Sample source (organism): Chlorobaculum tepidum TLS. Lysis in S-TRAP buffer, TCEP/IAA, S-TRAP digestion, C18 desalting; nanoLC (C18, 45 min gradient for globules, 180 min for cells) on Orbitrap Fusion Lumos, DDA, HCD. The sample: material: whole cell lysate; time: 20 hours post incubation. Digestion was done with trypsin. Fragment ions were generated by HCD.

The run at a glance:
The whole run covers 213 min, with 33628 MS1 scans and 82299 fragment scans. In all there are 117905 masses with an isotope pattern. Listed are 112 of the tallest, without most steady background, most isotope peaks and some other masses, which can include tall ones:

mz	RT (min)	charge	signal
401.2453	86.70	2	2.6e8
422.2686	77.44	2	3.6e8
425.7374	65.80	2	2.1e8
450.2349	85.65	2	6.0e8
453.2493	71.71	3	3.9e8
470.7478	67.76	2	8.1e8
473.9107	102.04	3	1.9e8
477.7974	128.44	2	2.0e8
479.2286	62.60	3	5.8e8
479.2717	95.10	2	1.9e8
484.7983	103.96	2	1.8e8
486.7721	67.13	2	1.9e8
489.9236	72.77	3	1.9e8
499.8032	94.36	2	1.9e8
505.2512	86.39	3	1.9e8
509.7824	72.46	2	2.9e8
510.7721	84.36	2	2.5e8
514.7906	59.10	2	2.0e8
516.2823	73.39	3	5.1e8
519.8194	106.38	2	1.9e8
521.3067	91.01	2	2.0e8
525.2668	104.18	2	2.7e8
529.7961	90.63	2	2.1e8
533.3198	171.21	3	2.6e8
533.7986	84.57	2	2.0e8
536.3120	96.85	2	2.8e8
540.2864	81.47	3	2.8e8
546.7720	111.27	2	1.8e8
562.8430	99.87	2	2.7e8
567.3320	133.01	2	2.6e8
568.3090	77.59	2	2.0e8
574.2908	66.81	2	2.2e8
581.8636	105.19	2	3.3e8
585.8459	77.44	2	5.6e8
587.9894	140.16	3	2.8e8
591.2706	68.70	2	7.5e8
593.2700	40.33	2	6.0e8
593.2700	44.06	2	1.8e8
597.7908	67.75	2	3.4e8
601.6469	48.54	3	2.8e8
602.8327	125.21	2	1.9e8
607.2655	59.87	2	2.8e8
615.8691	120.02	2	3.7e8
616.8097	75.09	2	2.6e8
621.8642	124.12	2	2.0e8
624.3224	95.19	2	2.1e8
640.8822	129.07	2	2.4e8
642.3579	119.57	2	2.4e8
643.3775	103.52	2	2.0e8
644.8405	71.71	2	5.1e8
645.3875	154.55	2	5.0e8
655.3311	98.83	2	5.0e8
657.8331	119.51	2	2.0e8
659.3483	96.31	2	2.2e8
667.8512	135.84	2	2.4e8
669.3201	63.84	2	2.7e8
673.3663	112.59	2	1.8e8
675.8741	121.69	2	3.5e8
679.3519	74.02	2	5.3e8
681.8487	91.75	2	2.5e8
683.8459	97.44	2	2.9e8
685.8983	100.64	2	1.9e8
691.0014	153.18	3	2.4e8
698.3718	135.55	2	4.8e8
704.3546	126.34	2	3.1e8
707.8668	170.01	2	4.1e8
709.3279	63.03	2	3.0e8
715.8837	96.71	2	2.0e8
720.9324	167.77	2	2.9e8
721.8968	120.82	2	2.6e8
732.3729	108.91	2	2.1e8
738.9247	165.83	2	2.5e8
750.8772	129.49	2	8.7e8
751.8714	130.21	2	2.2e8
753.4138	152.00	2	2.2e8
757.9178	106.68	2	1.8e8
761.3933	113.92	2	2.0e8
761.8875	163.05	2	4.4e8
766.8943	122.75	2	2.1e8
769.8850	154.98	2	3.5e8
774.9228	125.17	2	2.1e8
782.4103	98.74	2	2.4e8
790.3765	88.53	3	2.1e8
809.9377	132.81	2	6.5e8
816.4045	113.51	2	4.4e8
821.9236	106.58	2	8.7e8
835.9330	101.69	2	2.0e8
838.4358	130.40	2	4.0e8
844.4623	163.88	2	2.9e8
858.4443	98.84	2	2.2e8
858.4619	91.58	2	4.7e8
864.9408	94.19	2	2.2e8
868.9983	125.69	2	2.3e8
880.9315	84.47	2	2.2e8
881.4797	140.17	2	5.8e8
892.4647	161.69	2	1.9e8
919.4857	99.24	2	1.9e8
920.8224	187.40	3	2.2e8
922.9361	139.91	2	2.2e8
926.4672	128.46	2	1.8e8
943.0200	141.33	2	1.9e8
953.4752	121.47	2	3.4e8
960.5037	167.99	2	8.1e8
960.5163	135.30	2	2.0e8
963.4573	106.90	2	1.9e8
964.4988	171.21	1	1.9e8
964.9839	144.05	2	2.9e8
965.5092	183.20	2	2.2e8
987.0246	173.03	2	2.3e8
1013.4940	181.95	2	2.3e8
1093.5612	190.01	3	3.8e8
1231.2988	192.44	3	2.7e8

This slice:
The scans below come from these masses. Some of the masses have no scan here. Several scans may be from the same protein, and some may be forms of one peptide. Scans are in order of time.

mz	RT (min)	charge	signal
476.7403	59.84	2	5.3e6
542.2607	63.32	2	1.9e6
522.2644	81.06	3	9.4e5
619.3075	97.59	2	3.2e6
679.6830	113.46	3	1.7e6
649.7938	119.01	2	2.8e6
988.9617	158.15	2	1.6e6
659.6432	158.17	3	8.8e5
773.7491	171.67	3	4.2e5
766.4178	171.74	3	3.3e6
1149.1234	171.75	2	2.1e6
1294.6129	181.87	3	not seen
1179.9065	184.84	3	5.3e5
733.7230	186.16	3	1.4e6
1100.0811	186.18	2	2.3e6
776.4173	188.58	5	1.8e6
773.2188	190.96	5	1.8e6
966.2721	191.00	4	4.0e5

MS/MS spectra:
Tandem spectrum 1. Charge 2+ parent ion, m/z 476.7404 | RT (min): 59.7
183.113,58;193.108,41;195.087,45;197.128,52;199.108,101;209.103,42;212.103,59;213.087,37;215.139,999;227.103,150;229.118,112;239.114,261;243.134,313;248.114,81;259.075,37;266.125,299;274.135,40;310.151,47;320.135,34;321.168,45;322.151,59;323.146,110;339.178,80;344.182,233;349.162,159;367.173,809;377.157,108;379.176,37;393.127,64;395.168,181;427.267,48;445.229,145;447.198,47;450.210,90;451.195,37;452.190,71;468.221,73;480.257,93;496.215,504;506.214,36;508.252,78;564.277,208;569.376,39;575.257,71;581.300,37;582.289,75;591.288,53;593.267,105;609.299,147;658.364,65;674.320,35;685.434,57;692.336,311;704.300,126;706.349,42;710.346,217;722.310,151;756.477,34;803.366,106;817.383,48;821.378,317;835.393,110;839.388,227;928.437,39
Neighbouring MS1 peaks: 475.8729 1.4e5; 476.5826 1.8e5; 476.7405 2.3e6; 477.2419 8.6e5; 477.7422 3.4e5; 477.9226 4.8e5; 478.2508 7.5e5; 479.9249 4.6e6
Possible peptides:
- IEGAHTPEV: 99%
Protein: magnesium chelatase (bchH-1, Q8KB39)
Annotated peaks: 344.182 = y3 +PEV, 445.229 = y4 +T, 582.289 = y5 +H, 710.346 = y7 +GA, 839.388 = y8 +E, 243.134 = b2 +IE, 508.252 = b5 +GAH, 609.299 = b6 +T, 706.349 = b7 +P, 835.393 = b8 +E, 229.118 = y2-H2O, 564.277 = y5-H2O, 692.336 = y7-H2O, 821.378 = y8-H2O, 591.288 = b6-H2O, 817.383 = b8-H2O, 215.139 = a2, 480.257 = a5, 581.300 = a6, 199.108 = internal-TP, 209.103 = internal-AH, 227.103 = internal-PE, 239.114 = internal-HT, 266.125 = internal-GAH, 310.151 = internal-AHT, 367.173 = internal-GAHT, 395.168 = internal-EGAH

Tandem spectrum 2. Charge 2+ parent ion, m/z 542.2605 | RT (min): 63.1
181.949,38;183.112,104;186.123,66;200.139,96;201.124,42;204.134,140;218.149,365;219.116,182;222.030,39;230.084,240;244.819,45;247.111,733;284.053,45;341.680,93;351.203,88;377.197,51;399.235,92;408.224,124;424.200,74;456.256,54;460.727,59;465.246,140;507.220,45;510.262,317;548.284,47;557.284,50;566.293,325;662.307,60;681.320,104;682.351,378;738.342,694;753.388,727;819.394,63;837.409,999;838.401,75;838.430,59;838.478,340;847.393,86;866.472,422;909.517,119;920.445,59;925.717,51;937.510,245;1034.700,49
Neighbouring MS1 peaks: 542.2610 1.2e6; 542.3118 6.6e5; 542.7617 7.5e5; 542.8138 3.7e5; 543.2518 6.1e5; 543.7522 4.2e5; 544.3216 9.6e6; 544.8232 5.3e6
Possible peptides:
- VM[+15.9949]VGDTGGFGK: 99%
Protein: magnesium chelatase (bchH-1, Q8KB39)
Annotated peaks: 204.134 = y2 +GK, 351.203 = y3 +F, 408.224 = y4 +G, 465.246 = y5 +G, 566.293 = y6 +T, 681.320 = y7 +D, 738.342 = y8 +G, 837.409 = y9 +V, 247.111 = b2 +VM[+15.9949], 186.123 = y2-H2O, 548.284 = y6-H2O, 819.394 = y9-H2O, 920.445 = y10-CH4SO, 183.112 = b2-CH4SO, 219.116 = a2, 510.262 = prec-CH4SO++
Probably mixed in: RIEGPEAIAK (2+, m/z 542.31): 218.149 = y2, 399.235 = b3, 456.256 = b4, 682.351 = b6, 753.388 = b7, 866.472 = b8, 937.510 = b9

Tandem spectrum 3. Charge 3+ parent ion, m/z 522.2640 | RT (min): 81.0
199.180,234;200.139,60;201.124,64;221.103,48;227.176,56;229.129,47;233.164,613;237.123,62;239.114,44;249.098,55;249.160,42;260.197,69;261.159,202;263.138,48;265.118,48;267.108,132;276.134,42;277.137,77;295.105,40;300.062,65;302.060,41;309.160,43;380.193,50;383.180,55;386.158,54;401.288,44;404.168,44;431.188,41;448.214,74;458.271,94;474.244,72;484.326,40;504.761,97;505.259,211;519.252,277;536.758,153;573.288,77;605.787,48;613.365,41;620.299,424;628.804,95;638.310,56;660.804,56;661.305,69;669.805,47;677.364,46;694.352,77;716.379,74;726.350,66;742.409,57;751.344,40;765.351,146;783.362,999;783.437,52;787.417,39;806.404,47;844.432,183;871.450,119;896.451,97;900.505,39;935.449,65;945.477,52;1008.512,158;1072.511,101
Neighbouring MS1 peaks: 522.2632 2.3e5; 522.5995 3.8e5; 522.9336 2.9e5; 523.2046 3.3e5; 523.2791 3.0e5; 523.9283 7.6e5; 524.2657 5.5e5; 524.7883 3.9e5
Possible peptides:
- LIEHHEEEM[+15.9949]LLR: 99%
Protein: magnesium chelatase (bchH-1, Q8KB39)
Annotated peaks: 401.288 = y3 +LLR, 677.364 = y5 +EM[+15.9949], 806.404 = y6 +E, 935.449 = y7 +E, 1072.511 = y8 +H, 536.758 = y8++, 669.805 = y10++ +EH, 726.350 = y11++ +I, 227.176 = b2 +LI, 380.193 = b6++, 484.326 = y4-CH4SO, 613.365 = y5-CH4SO, 742.409 = y6-CH4SO, 871.450 = y7-CH4SO, 1008.512 = y8-CH4SO, 504.761 = y8-CH4SO++, 660.804 = y10-H2O++, 694.352 = y11-CH4SO++, 199.180 = a2, 661.305 = y10-H2O++ iso1

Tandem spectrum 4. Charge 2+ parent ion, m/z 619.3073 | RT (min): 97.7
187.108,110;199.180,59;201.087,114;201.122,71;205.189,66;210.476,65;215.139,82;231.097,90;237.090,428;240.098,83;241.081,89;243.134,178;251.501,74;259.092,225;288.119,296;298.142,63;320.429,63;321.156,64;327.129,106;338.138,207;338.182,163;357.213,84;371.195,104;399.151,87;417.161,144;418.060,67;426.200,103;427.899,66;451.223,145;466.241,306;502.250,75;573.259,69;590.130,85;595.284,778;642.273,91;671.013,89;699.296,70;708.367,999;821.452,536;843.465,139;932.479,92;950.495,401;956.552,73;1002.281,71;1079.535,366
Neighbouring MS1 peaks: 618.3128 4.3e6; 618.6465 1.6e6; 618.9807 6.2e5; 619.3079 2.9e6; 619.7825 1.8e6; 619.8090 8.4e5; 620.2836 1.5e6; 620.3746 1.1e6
Possible peptides:
- SAEELLEQYR: 99%
Protein: magnesium chelatase (bchH-1, Q8KB39)
Annotated peaks: 338.182 = y2 +YR, 466.241 = y3 +Q, 595.284 = y4 +E, 708.367 = y5 +L, 821.452 = y6 +L, 950.495 = y7 +E, 1079.535 = y8 +E, 288.119 = b3 +SAE, 417.161 = b4 +E, 321.156 = y2-NH3, 932.479 = y7-H2O, 399.151 = b4-H2O, 201.087 = internal-AE, 215.139 = internal-EL-CO, 231.097 = internal-EE-CO, 241.081 = internal-EE-H2O, 243.134 = internal-EL, 259.092 = internal-EE, 371.195 = internal-LEQ

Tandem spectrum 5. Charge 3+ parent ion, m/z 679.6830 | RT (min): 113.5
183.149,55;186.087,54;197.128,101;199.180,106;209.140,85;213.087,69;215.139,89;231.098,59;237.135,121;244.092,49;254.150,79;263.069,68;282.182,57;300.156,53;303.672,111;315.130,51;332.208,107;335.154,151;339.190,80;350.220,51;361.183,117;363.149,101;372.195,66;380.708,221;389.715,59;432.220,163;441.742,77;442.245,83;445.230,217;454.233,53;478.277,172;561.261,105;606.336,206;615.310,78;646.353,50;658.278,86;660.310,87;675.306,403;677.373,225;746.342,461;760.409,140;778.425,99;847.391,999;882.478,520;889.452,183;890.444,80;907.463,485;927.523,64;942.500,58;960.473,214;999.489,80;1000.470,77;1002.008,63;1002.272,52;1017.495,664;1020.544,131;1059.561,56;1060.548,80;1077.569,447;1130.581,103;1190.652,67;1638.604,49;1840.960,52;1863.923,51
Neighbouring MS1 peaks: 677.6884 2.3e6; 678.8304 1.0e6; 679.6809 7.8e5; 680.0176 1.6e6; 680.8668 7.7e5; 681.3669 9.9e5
Possible peptides:
- HVLQQATELGITANEAADR: 99%
Protein: magnesium chelatase (bchH-1, Q8KB39)
Annotated peaks: 361.183 = y3 +ADR, 432.220 = y4 +A, 561.261 = y5 +E, 675.306 = y6 +N, 746.342 = y7 +A, 847.391 = y8 +T, 960.473 = y9 +I, 1017.495 = y10 +G, 1130.581 = y11 +L, 237.135 = b2 +HV, 350.220 = b3 +L, 478.277 = b4 +Q, 606.336 = b5 +Q, 303.672 = b5++, 677.373 = b6 +A, 339.190 = b6++, 778.425 = b7 +T, 389.715 = b7++, 907.463 = b8 +E, 454.233 = b8++, 1020.544 = b9 +L, 1077.569 = b10 +G, 1190.652 = b11 +I, 646.353 = b12++ +T, 658.278 = y6-NH3, 999.489 = y10-H2O, 1000.470 = y10-NH3, 332.208 = b3-H2O, 760.409 = b7-H2O, 380.708 = b7-H2O++, 889.452 = b8-H2O, 890.444 = b8-NH3, 445.230 = b8-H2O++, 1059.561 = b10-H2O, 1060.548 = b10-NH3, 209.140 = a2, 186.087 = internal-AN, 197.128 = internal-IT-H2O, 213.087 = internal-TE-H2O, 215.139 = internal-IT, 231.098 = internal-TE, 244.092 = internal-NE, 300.156 = internal-ELG, 315.130 = internal-ANE

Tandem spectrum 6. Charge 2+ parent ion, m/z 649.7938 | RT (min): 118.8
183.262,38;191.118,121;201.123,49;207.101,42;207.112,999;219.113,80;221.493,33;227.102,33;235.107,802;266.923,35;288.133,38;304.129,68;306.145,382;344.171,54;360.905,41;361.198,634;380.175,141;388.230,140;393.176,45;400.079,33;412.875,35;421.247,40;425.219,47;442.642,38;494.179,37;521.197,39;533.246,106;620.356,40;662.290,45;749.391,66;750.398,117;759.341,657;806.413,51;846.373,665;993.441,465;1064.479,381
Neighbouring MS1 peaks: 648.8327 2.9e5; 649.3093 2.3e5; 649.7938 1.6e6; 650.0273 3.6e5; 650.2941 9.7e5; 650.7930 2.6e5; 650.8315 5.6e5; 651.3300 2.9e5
Possible peptides:
- SFAFSPEGDWR: 99%
Protein: magnesium chelatase (bchH-1, Q8KB39)
Annotated peaks: 361.198 = y2 +WR, 533.246 = y4 +GD, 662.290 = y5 +E, 759.341 = y6 +P, 380.175 = y6++, 846.373 = y7 +S, 993.441 = y8 +F, 1064.479 = y9 +A, 235.107 = b2 +SF, 306.145 = b3 +A, 344.171 = y2-NH3, 288.133 = b3-H2O, 207.112 = a2, 191.118 = internal-FA-CO, 219.113 = internal-FA, 227.102 = internal-PE

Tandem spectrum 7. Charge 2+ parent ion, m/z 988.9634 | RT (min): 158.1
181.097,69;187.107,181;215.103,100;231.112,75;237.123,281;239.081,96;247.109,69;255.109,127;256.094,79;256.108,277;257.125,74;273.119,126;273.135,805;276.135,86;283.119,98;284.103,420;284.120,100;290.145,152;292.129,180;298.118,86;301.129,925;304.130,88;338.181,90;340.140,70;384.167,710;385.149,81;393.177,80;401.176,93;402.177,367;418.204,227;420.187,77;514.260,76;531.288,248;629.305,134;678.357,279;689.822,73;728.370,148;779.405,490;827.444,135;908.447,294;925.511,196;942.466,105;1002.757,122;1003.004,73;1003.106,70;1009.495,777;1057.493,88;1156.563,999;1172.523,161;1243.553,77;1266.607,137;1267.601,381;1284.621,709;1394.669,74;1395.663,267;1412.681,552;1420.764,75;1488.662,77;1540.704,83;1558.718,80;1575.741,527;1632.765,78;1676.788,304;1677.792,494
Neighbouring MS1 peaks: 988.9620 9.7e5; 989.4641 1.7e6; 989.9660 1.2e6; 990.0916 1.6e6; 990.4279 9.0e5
Possible peptides:
- NWTYQQFTETFLQDR: 99%
Protein: magnesium chelatase (bchH-1, Q8KB39)
Annotated peaks: 290.145 = y2 +DR, 418.204 = y3 +Q, 531.288 = y4 +L, 678.357 = y5 +F, 779.405 = y6 +T, 908.447 = y7 +E, 1009.495 = y8 +T, 1156.563 = y9 +F, 1284.621 = y10 +Q, 1412.681 = y11 +Q, 1575.741 = y12 +Y, 1676.788 = y13 +T, 301.129 = b2 +NW, 402.177 = b3 +T, 273.119 = y2-NH3, 401.176 = y3-NH3, 514.260 = y4-NH3, 1266.607 = y10-H2O, 1267.601 = y10-NH3, 1394.669 = y11-H2O, 1395.663 = y11-NH3, 1558.718 = y12-NH3, 283.119 = b2-H2O, 284.103 = b2-NH3, 384.167 = b3-H2O, 385.149 = b3-NH3, 273.135 = a2, 257.125 = internal-QQ, 276.135 = internal-QF, 292.129 = internal-YQ, 393.177 = internal-TYQ, 420.187 = internal-YQQ, 1677.792 = y13 iso1
Probably mixed in: DVSYFGDADQFSFTGSADDDVVYQYR (3+, m/z 989.76): 215.103 = b2, 338.181 = y2, 629.305 = y4, 728.370 = y5, 827.444 = y6, 942.466 = y7, 1057.493 = y8, 1172.523 = y9, 1243.553 = y10, 1488.662 = y13

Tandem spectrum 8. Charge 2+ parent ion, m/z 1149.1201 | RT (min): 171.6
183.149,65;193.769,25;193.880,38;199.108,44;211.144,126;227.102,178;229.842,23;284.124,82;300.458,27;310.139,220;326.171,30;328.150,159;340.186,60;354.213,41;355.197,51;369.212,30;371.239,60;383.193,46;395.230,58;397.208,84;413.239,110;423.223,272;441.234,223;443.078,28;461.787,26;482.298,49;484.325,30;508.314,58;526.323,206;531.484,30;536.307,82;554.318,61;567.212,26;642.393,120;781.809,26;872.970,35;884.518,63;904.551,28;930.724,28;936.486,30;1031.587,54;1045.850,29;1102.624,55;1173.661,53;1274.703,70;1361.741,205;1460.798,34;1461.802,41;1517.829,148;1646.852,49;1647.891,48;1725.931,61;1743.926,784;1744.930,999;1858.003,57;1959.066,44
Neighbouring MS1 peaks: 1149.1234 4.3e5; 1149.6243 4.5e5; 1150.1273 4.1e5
Possible peptides:
- LPETLPEGVSTAAFLEGTLPVR: 99%
Protein: magnesium chelatase (bchH-1, Q8KB39)
Annotated peaks: 371.239 = y3 +PVR, 484.325 = y4 +L, 642.393 = y6 +GT, 884.518 = y8 +LE, 1031.587 = y9 +F, 1102.624 = y10 +A, 1173.661 = y11 +A, 1274.703 = y12 +T, 1361.741 = y13 +S, 1460.798 = y14 +V, 1517.829 = y15 +G, 1743.926 = y17 +PE, 211.144 = b2 +LP, 340.186 = b3 +E, 441.234 = b4 +T, 554.318 = b5 +L, 354.213 = y3-NH3, 423.223 = b4-H2O, 536.307 = b5-H2O, 183.149 = a2, 413.239 = a4, 526.323 = a5, 199.108 = internal-PE-CO, 227.102 = internal-PE, 284.124 = internal-PEG, 310.139 = internal-PET-H2O, 328.150 = internal-PET, 369.212 = internal-GTLP, 383.193 = internal-PEGV, 397.208 = internal-LPEG, 1461.802 = y14 iso1, 1744.930 = y17 iso1

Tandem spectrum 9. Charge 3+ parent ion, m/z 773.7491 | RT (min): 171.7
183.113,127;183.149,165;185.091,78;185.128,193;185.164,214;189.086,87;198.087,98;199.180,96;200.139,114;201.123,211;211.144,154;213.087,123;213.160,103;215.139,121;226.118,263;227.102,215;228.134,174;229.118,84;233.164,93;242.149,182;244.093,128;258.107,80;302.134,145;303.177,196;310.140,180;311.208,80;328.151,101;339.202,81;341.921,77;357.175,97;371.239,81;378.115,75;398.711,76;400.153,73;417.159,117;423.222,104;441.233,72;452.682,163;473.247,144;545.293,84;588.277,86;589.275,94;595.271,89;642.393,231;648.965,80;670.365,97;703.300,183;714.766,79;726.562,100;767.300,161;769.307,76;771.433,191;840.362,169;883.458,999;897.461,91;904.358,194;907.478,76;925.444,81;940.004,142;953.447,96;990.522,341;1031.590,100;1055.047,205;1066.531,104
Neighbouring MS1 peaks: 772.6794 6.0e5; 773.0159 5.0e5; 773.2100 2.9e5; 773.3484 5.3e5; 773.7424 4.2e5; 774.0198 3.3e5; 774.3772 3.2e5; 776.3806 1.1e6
Possible peptides:
- LPETLPEGVSTAAFLEGTLPVR with a sodium ion in place of a proton (+21.982 Da) (unlocalised): 40%
Protein: magnesium chelatase (bchH-1, Q8KB39), if the peptide is right
Annotated peaks: 371.239 = y3 +PVR, 642.393 = y6 +GTL, 771.433 = y7 +E, 1031.590 = y9 +FL, 883.458 = y17++, 940.004 = y18++ +L, 990.522 = y19++ +T, 1055.047 = y20++ +E, 211.144 = b2 +LP, 441.233 = b4 +ET, 423.222 = b4-H2O, 183.149 = a2, 310.140 = internal-PET-H2O, 328.151 = internal-PET

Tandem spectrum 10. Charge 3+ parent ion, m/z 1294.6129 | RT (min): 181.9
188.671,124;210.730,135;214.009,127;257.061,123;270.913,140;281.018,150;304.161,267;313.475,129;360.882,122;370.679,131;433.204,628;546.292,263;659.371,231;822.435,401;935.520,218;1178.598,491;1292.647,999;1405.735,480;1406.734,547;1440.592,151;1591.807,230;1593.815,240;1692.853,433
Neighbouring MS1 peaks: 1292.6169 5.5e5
Possible peptides:
- MAGTLDLDHPSDEIGDEEYVTWLNNELYLIEER picked at isotope +2: 90%
Protein: magnesium chelatase (bchH-1, Q8KB39)
Annotated peaks: 304.161 = y2 +ER, 433.204 = y3 +E, 546.292 = y4 +I, 659.371 = y5 +L, 822.435 = y6 +Y, 935.520 = y7 +L, 1178.598 = y9 +NE, 1292.647 = y10 +N, 1405.735 = y11 +L, 1591.807 = y12 +W, 1692.853 = y13 +T, 1406.734 = y11 iso1

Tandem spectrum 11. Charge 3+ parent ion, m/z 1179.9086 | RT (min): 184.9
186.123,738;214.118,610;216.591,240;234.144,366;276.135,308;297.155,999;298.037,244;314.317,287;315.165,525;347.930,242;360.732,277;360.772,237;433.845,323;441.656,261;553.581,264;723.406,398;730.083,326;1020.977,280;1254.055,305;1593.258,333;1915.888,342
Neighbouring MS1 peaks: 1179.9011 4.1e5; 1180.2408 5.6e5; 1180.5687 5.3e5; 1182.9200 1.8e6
Possible peptides:
- NVTLTFQNIDSFEIGLSDIDHYYEYLGGVSK: 60%
Protein: magnesium chelatase (bchH-1, Q8KB39), if the peptide is right
Annotated peaks: 234.144 = y2 +SK, 723.406 = y7, 1915.888 = y17, 214.118 = b2 +NV, 315.165 = b3 +T, 297.155 = b3-H2O, 186.123 = a2, 276.135 = internal-FQ

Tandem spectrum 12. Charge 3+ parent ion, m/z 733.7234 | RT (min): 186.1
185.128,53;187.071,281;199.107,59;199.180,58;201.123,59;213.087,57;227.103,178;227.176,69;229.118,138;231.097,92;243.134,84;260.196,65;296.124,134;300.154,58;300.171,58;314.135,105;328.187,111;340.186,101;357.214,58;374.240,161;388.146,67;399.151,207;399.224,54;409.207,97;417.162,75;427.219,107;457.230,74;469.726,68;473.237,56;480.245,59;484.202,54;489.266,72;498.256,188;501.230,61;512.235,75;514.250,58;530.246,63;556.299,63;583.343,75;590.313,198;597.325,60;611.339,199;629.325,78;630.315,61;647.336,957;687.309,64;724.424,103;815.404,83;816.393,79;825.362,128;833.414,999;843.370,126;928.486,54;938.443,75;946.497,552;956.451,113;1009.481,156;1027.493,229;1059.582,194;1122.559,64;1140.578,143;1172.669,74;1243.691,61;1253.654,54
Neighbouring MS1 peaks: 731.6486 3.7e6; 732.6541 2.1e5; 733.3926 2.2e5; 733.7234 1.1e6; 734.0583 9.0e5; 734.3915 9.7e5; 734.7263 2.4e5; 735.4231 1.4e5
Possible peptides:
- ETGELPESIALILWGTDNLK: 99%
Protein: magnesium chelatase (bchH-1, Q8KB39)
Annotated peaks: 260.196 = y2 +LK, 374.240 = y3 +N, 489.266 = y4 +D, 590.313 = y5 +T, 647.336 = y6 +G, 833.414 = y7 +W, 946.497 = y8 +L, 1059.582 = y9 +I, 1172.669 = y10 +L, 1243.691 = y11 +A, 231.097 = b2 +ET, 417.162 = b4 +GE, 530.246 = b5 +L, 843.370 = b8 +PES, 956.451 = b9 +I, 1027.493 = b10 +A, 1140.578 = b11 +L, 1253.654 = b12 +I, 357.214 = y3-NH3, 629.325 = y6-H2O, 630.315 = y6-NH3, 815.404 = y7-H2O, 816.393 = y7-NH3, 928.486 = y8-H2O, 213.087 = b2-H2O, 399.151 = b4-H2O, 512.235 = b5-H2O, 825.362 = b8-H2O, 938.443 = b9-H2O, 1009.481 = b10-H2O, 1122.559 = b11-H2O, 185.128 = internal-IA, 187.071 = internal-GE, 199.107 = internal-PE-CO, 199.180 = internal-LI-CO, 201.123 = internal-SI, 227.103 = internal-PE, 227.176 = internal-LI, 243.134 = internal-EL, 296.124 = internal-PES-H2O, 300.154 = internal-GEL, 300.171 = internal-LW, 314.135 = internal-PES, 340.186 = internal-ELP, 388.146 = internal-GTDN, 427.219 = internal-LPES, 498.256 = internal-PESIA, 611.339 = internal-PESIAL

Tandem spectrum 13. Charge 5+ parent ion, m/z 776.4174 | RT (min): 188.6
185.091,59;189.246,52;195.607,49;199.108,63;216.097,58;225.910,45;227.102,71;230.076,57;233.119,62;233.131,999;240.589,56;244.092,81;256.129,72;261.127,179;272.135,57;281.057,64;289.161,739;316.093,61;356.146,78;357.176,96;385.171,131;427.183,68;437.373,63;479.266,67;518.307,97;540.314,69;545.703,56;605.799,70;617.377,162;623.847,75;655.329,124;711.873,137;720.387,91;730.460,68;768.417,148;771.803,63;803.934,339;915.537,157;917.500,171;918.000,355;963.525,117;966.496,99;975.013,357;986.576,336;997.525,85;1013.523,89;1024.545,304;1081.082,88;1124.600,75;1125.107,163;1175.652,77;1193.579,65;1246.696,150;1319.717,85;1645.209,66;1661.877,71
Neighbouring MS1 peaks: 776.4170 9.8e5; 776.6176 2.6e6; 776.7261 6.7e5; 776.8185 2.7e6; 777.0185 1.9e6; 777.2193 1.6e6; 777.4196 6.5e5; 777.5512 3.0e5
Possible peptides:
- M[+15.9949]IPLGLHVLGQAPSAESLVDNLALLVSHSRPELDNR: 90%
Protein: magnesium chelatase (bchH-1, Q8KB39)
Annotated peaks: 289.161 = y2 +NR, 605.799 = y10++, 655.329 = y11++ +V, 711.873 = y12++ +L, 768.417 = y13++ +L, 803.934 = y14++ +A, 917.500 = y16++ +NL, 975.013 = y17++ +D, 1024.545 = y18++ +V, 1081.082 = y19++ +L, 1124.600 = y20++ +S, 261.127 = b2 +M[+15.9949]I, 1175.652 = b11, 1246.696 = b12 +A, 623.847 = b12++, 272.135 = y2-NH3, 1193.579 = y10-NH3, 966.496 = y17-NH3++, 233.131 = a2, 185.091 = internal-PS, 199.108 = internal-PE-CO, 227.102 = internal-PE, 230.076 = internal-DN, 256.129 = internal-APS, 385.171 = internal-PSAE, 518.307 = internal-PLGLH, 617.377 = internal-PLGLHV, 918.000 = y16++ iso1, 1125.107 = y20++ iso1

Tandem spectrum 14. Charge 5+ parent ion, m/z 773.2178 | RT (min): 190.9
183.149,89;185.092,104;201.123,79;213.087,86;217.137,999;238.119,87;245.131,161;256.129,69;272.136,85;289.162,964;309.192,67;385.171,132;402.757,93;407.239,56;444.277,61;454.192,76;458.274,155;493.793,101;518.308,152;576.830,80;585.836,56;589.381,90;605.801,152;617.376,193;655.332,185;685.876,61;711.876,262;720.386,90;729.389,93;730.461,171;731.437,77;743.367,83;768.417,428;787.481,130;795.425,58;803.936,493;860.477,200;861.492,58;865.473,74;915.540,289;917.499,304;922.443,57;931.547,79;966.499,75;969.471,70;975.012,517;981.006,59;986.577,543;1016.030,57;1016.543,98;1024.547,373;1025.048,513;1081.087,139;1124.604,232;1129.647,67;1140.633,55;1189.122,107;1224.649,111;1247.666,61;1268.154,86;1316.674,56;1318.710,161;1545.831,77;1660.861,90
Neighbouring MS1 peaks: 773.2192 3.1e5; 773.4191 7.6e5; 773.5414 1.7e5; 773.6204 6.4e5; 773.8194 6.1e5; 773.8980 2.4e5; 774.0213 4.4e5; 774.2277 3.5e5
Relative to scan 13, this peptide measures about 16.00 Da lighter. Shared peaks include scan 13's y12++, y13++, y14++, y16++, y17++, y18++, y19++ and y20++. Shifted by that mass: scan 13's b2 to 245.131.
Possible peptides:
- MIPLGLHVLGQAPSAESLVDNLALLVSHSRPELDNR: 99%
Protein: magnesium chelatase (bchH-1, Q8KB39)
Annotated peaks: 289.162 = y2 +NR, 743.367 = y6, 605.801 = y10++, 655.332 = y11++ +V, 711.876 = y12++ +L, 768.417 = y13++ +L, 803.936 = y14++ +A, 860.477 = y15++ +L, 917.499 = y16++ +N, 975.012 = y17++ +D, 1024.547 = y18++ +V, 1081.087 = y19++ +L, 1124.604 = y20++ +S, 1189.122 = y21++ +E, 1224.649 = y22++ +A, 1268.154 = y23++ +S, 1316.674 = y24++ +P, 245.131 = b2 +MI, 272.136 = y2-NH3, 969.471 = y8-NH3, 795.425 = y14-NH3++, 966.499 = y17-NH3++, 1016.030 = y18-NH3++, 217.137 = a2, 185.092 = internal-PS, 201.123 = internal-SL, 238.119 = internal-APS-H2O, 256.129 = internal-APS, 385.171 = internal-PSAE, 407.239 = internal-GLHV, 518.308 = internal-PLGLH, 617.376 = internal-PLGLHV, 1025.048 = y18++ iso1

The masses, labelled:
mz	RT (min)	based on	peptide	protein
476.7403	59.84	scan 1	IEGAHTPEV	bchH-1
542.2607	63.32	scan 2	VM[+15.9949]VGDTGGFGK	bchH-1
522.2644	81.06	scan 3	LIEHHEEEM[+15.9949]LLR	bchH-1
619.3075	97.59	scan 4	SAEELLEQYR	bchH-1
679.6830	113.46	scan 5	HVLQQATELGITANEAADR	bchH-1
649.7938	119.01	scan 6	SFAFSPEGDWR	bchH-1
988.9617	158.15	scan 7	NWTYQQFTETFLQDR	bchH-1
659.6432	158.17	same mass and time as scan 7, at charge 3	NWTYQQFTETFLQDR	bchH-1
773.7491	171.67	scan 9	LPETLPEGVSTAAFLEGTLPVR + a sodium ion in place of a proton (+21.982 Da) (site open) (only a guess)	bchH-1, if the peptide is right
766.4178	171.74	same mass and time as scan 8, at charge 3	LPETLPEGVSTAAFLEGTLPVR	bchH-1
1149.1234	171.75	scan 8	LPETLPEGVSTAAFLEGTLPVR	bchH-1
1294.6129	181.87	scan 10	MAGTLDLDHPSDEIGDEEYVTWLNNELYLIEER picked at isotope +2	bchH-1
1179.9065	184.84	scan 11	NVTLTFQNIDSFEIGLSDIDHYYEYLGGVSK (uncertain)	bchH-1, if the peptide is right
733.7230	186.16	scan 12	ETGELPESIALILWGTDNLK	bchH-1
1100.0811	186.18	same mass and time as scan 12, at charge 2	ETGELPESIALILWGTDNLK	bchH-1
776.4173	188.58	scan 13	M[+15.9949]IPLGLHVLGQAPSAESLVDNLALLVSHSRPELDNR	bchH-1
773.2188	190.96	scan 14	MIPLGLHVLGQAPSAESLVDNLALLVSHSRPELDNR	bchH-1
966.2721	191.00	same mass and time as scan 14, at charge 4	MIPLGLHVLGQAPSAESLVDNLALLVSHSRPELDNR	bchH-1

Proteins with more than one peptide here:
- Scans 1, 2, 3, 4, 5, 6, 7, 8, 10, 12, 13 and 14: 11 peptides of magnesium chelatase (bchH-1, Q8KB39). These scans cover residues 674-742, 759-770, 791-812, 904-913, 915-934, 1018-1036, 1073-1083, 1137-1147, 1205-1219 and 1270-1278 of its 1278 residues. Scans 9 and 11 may belong here too.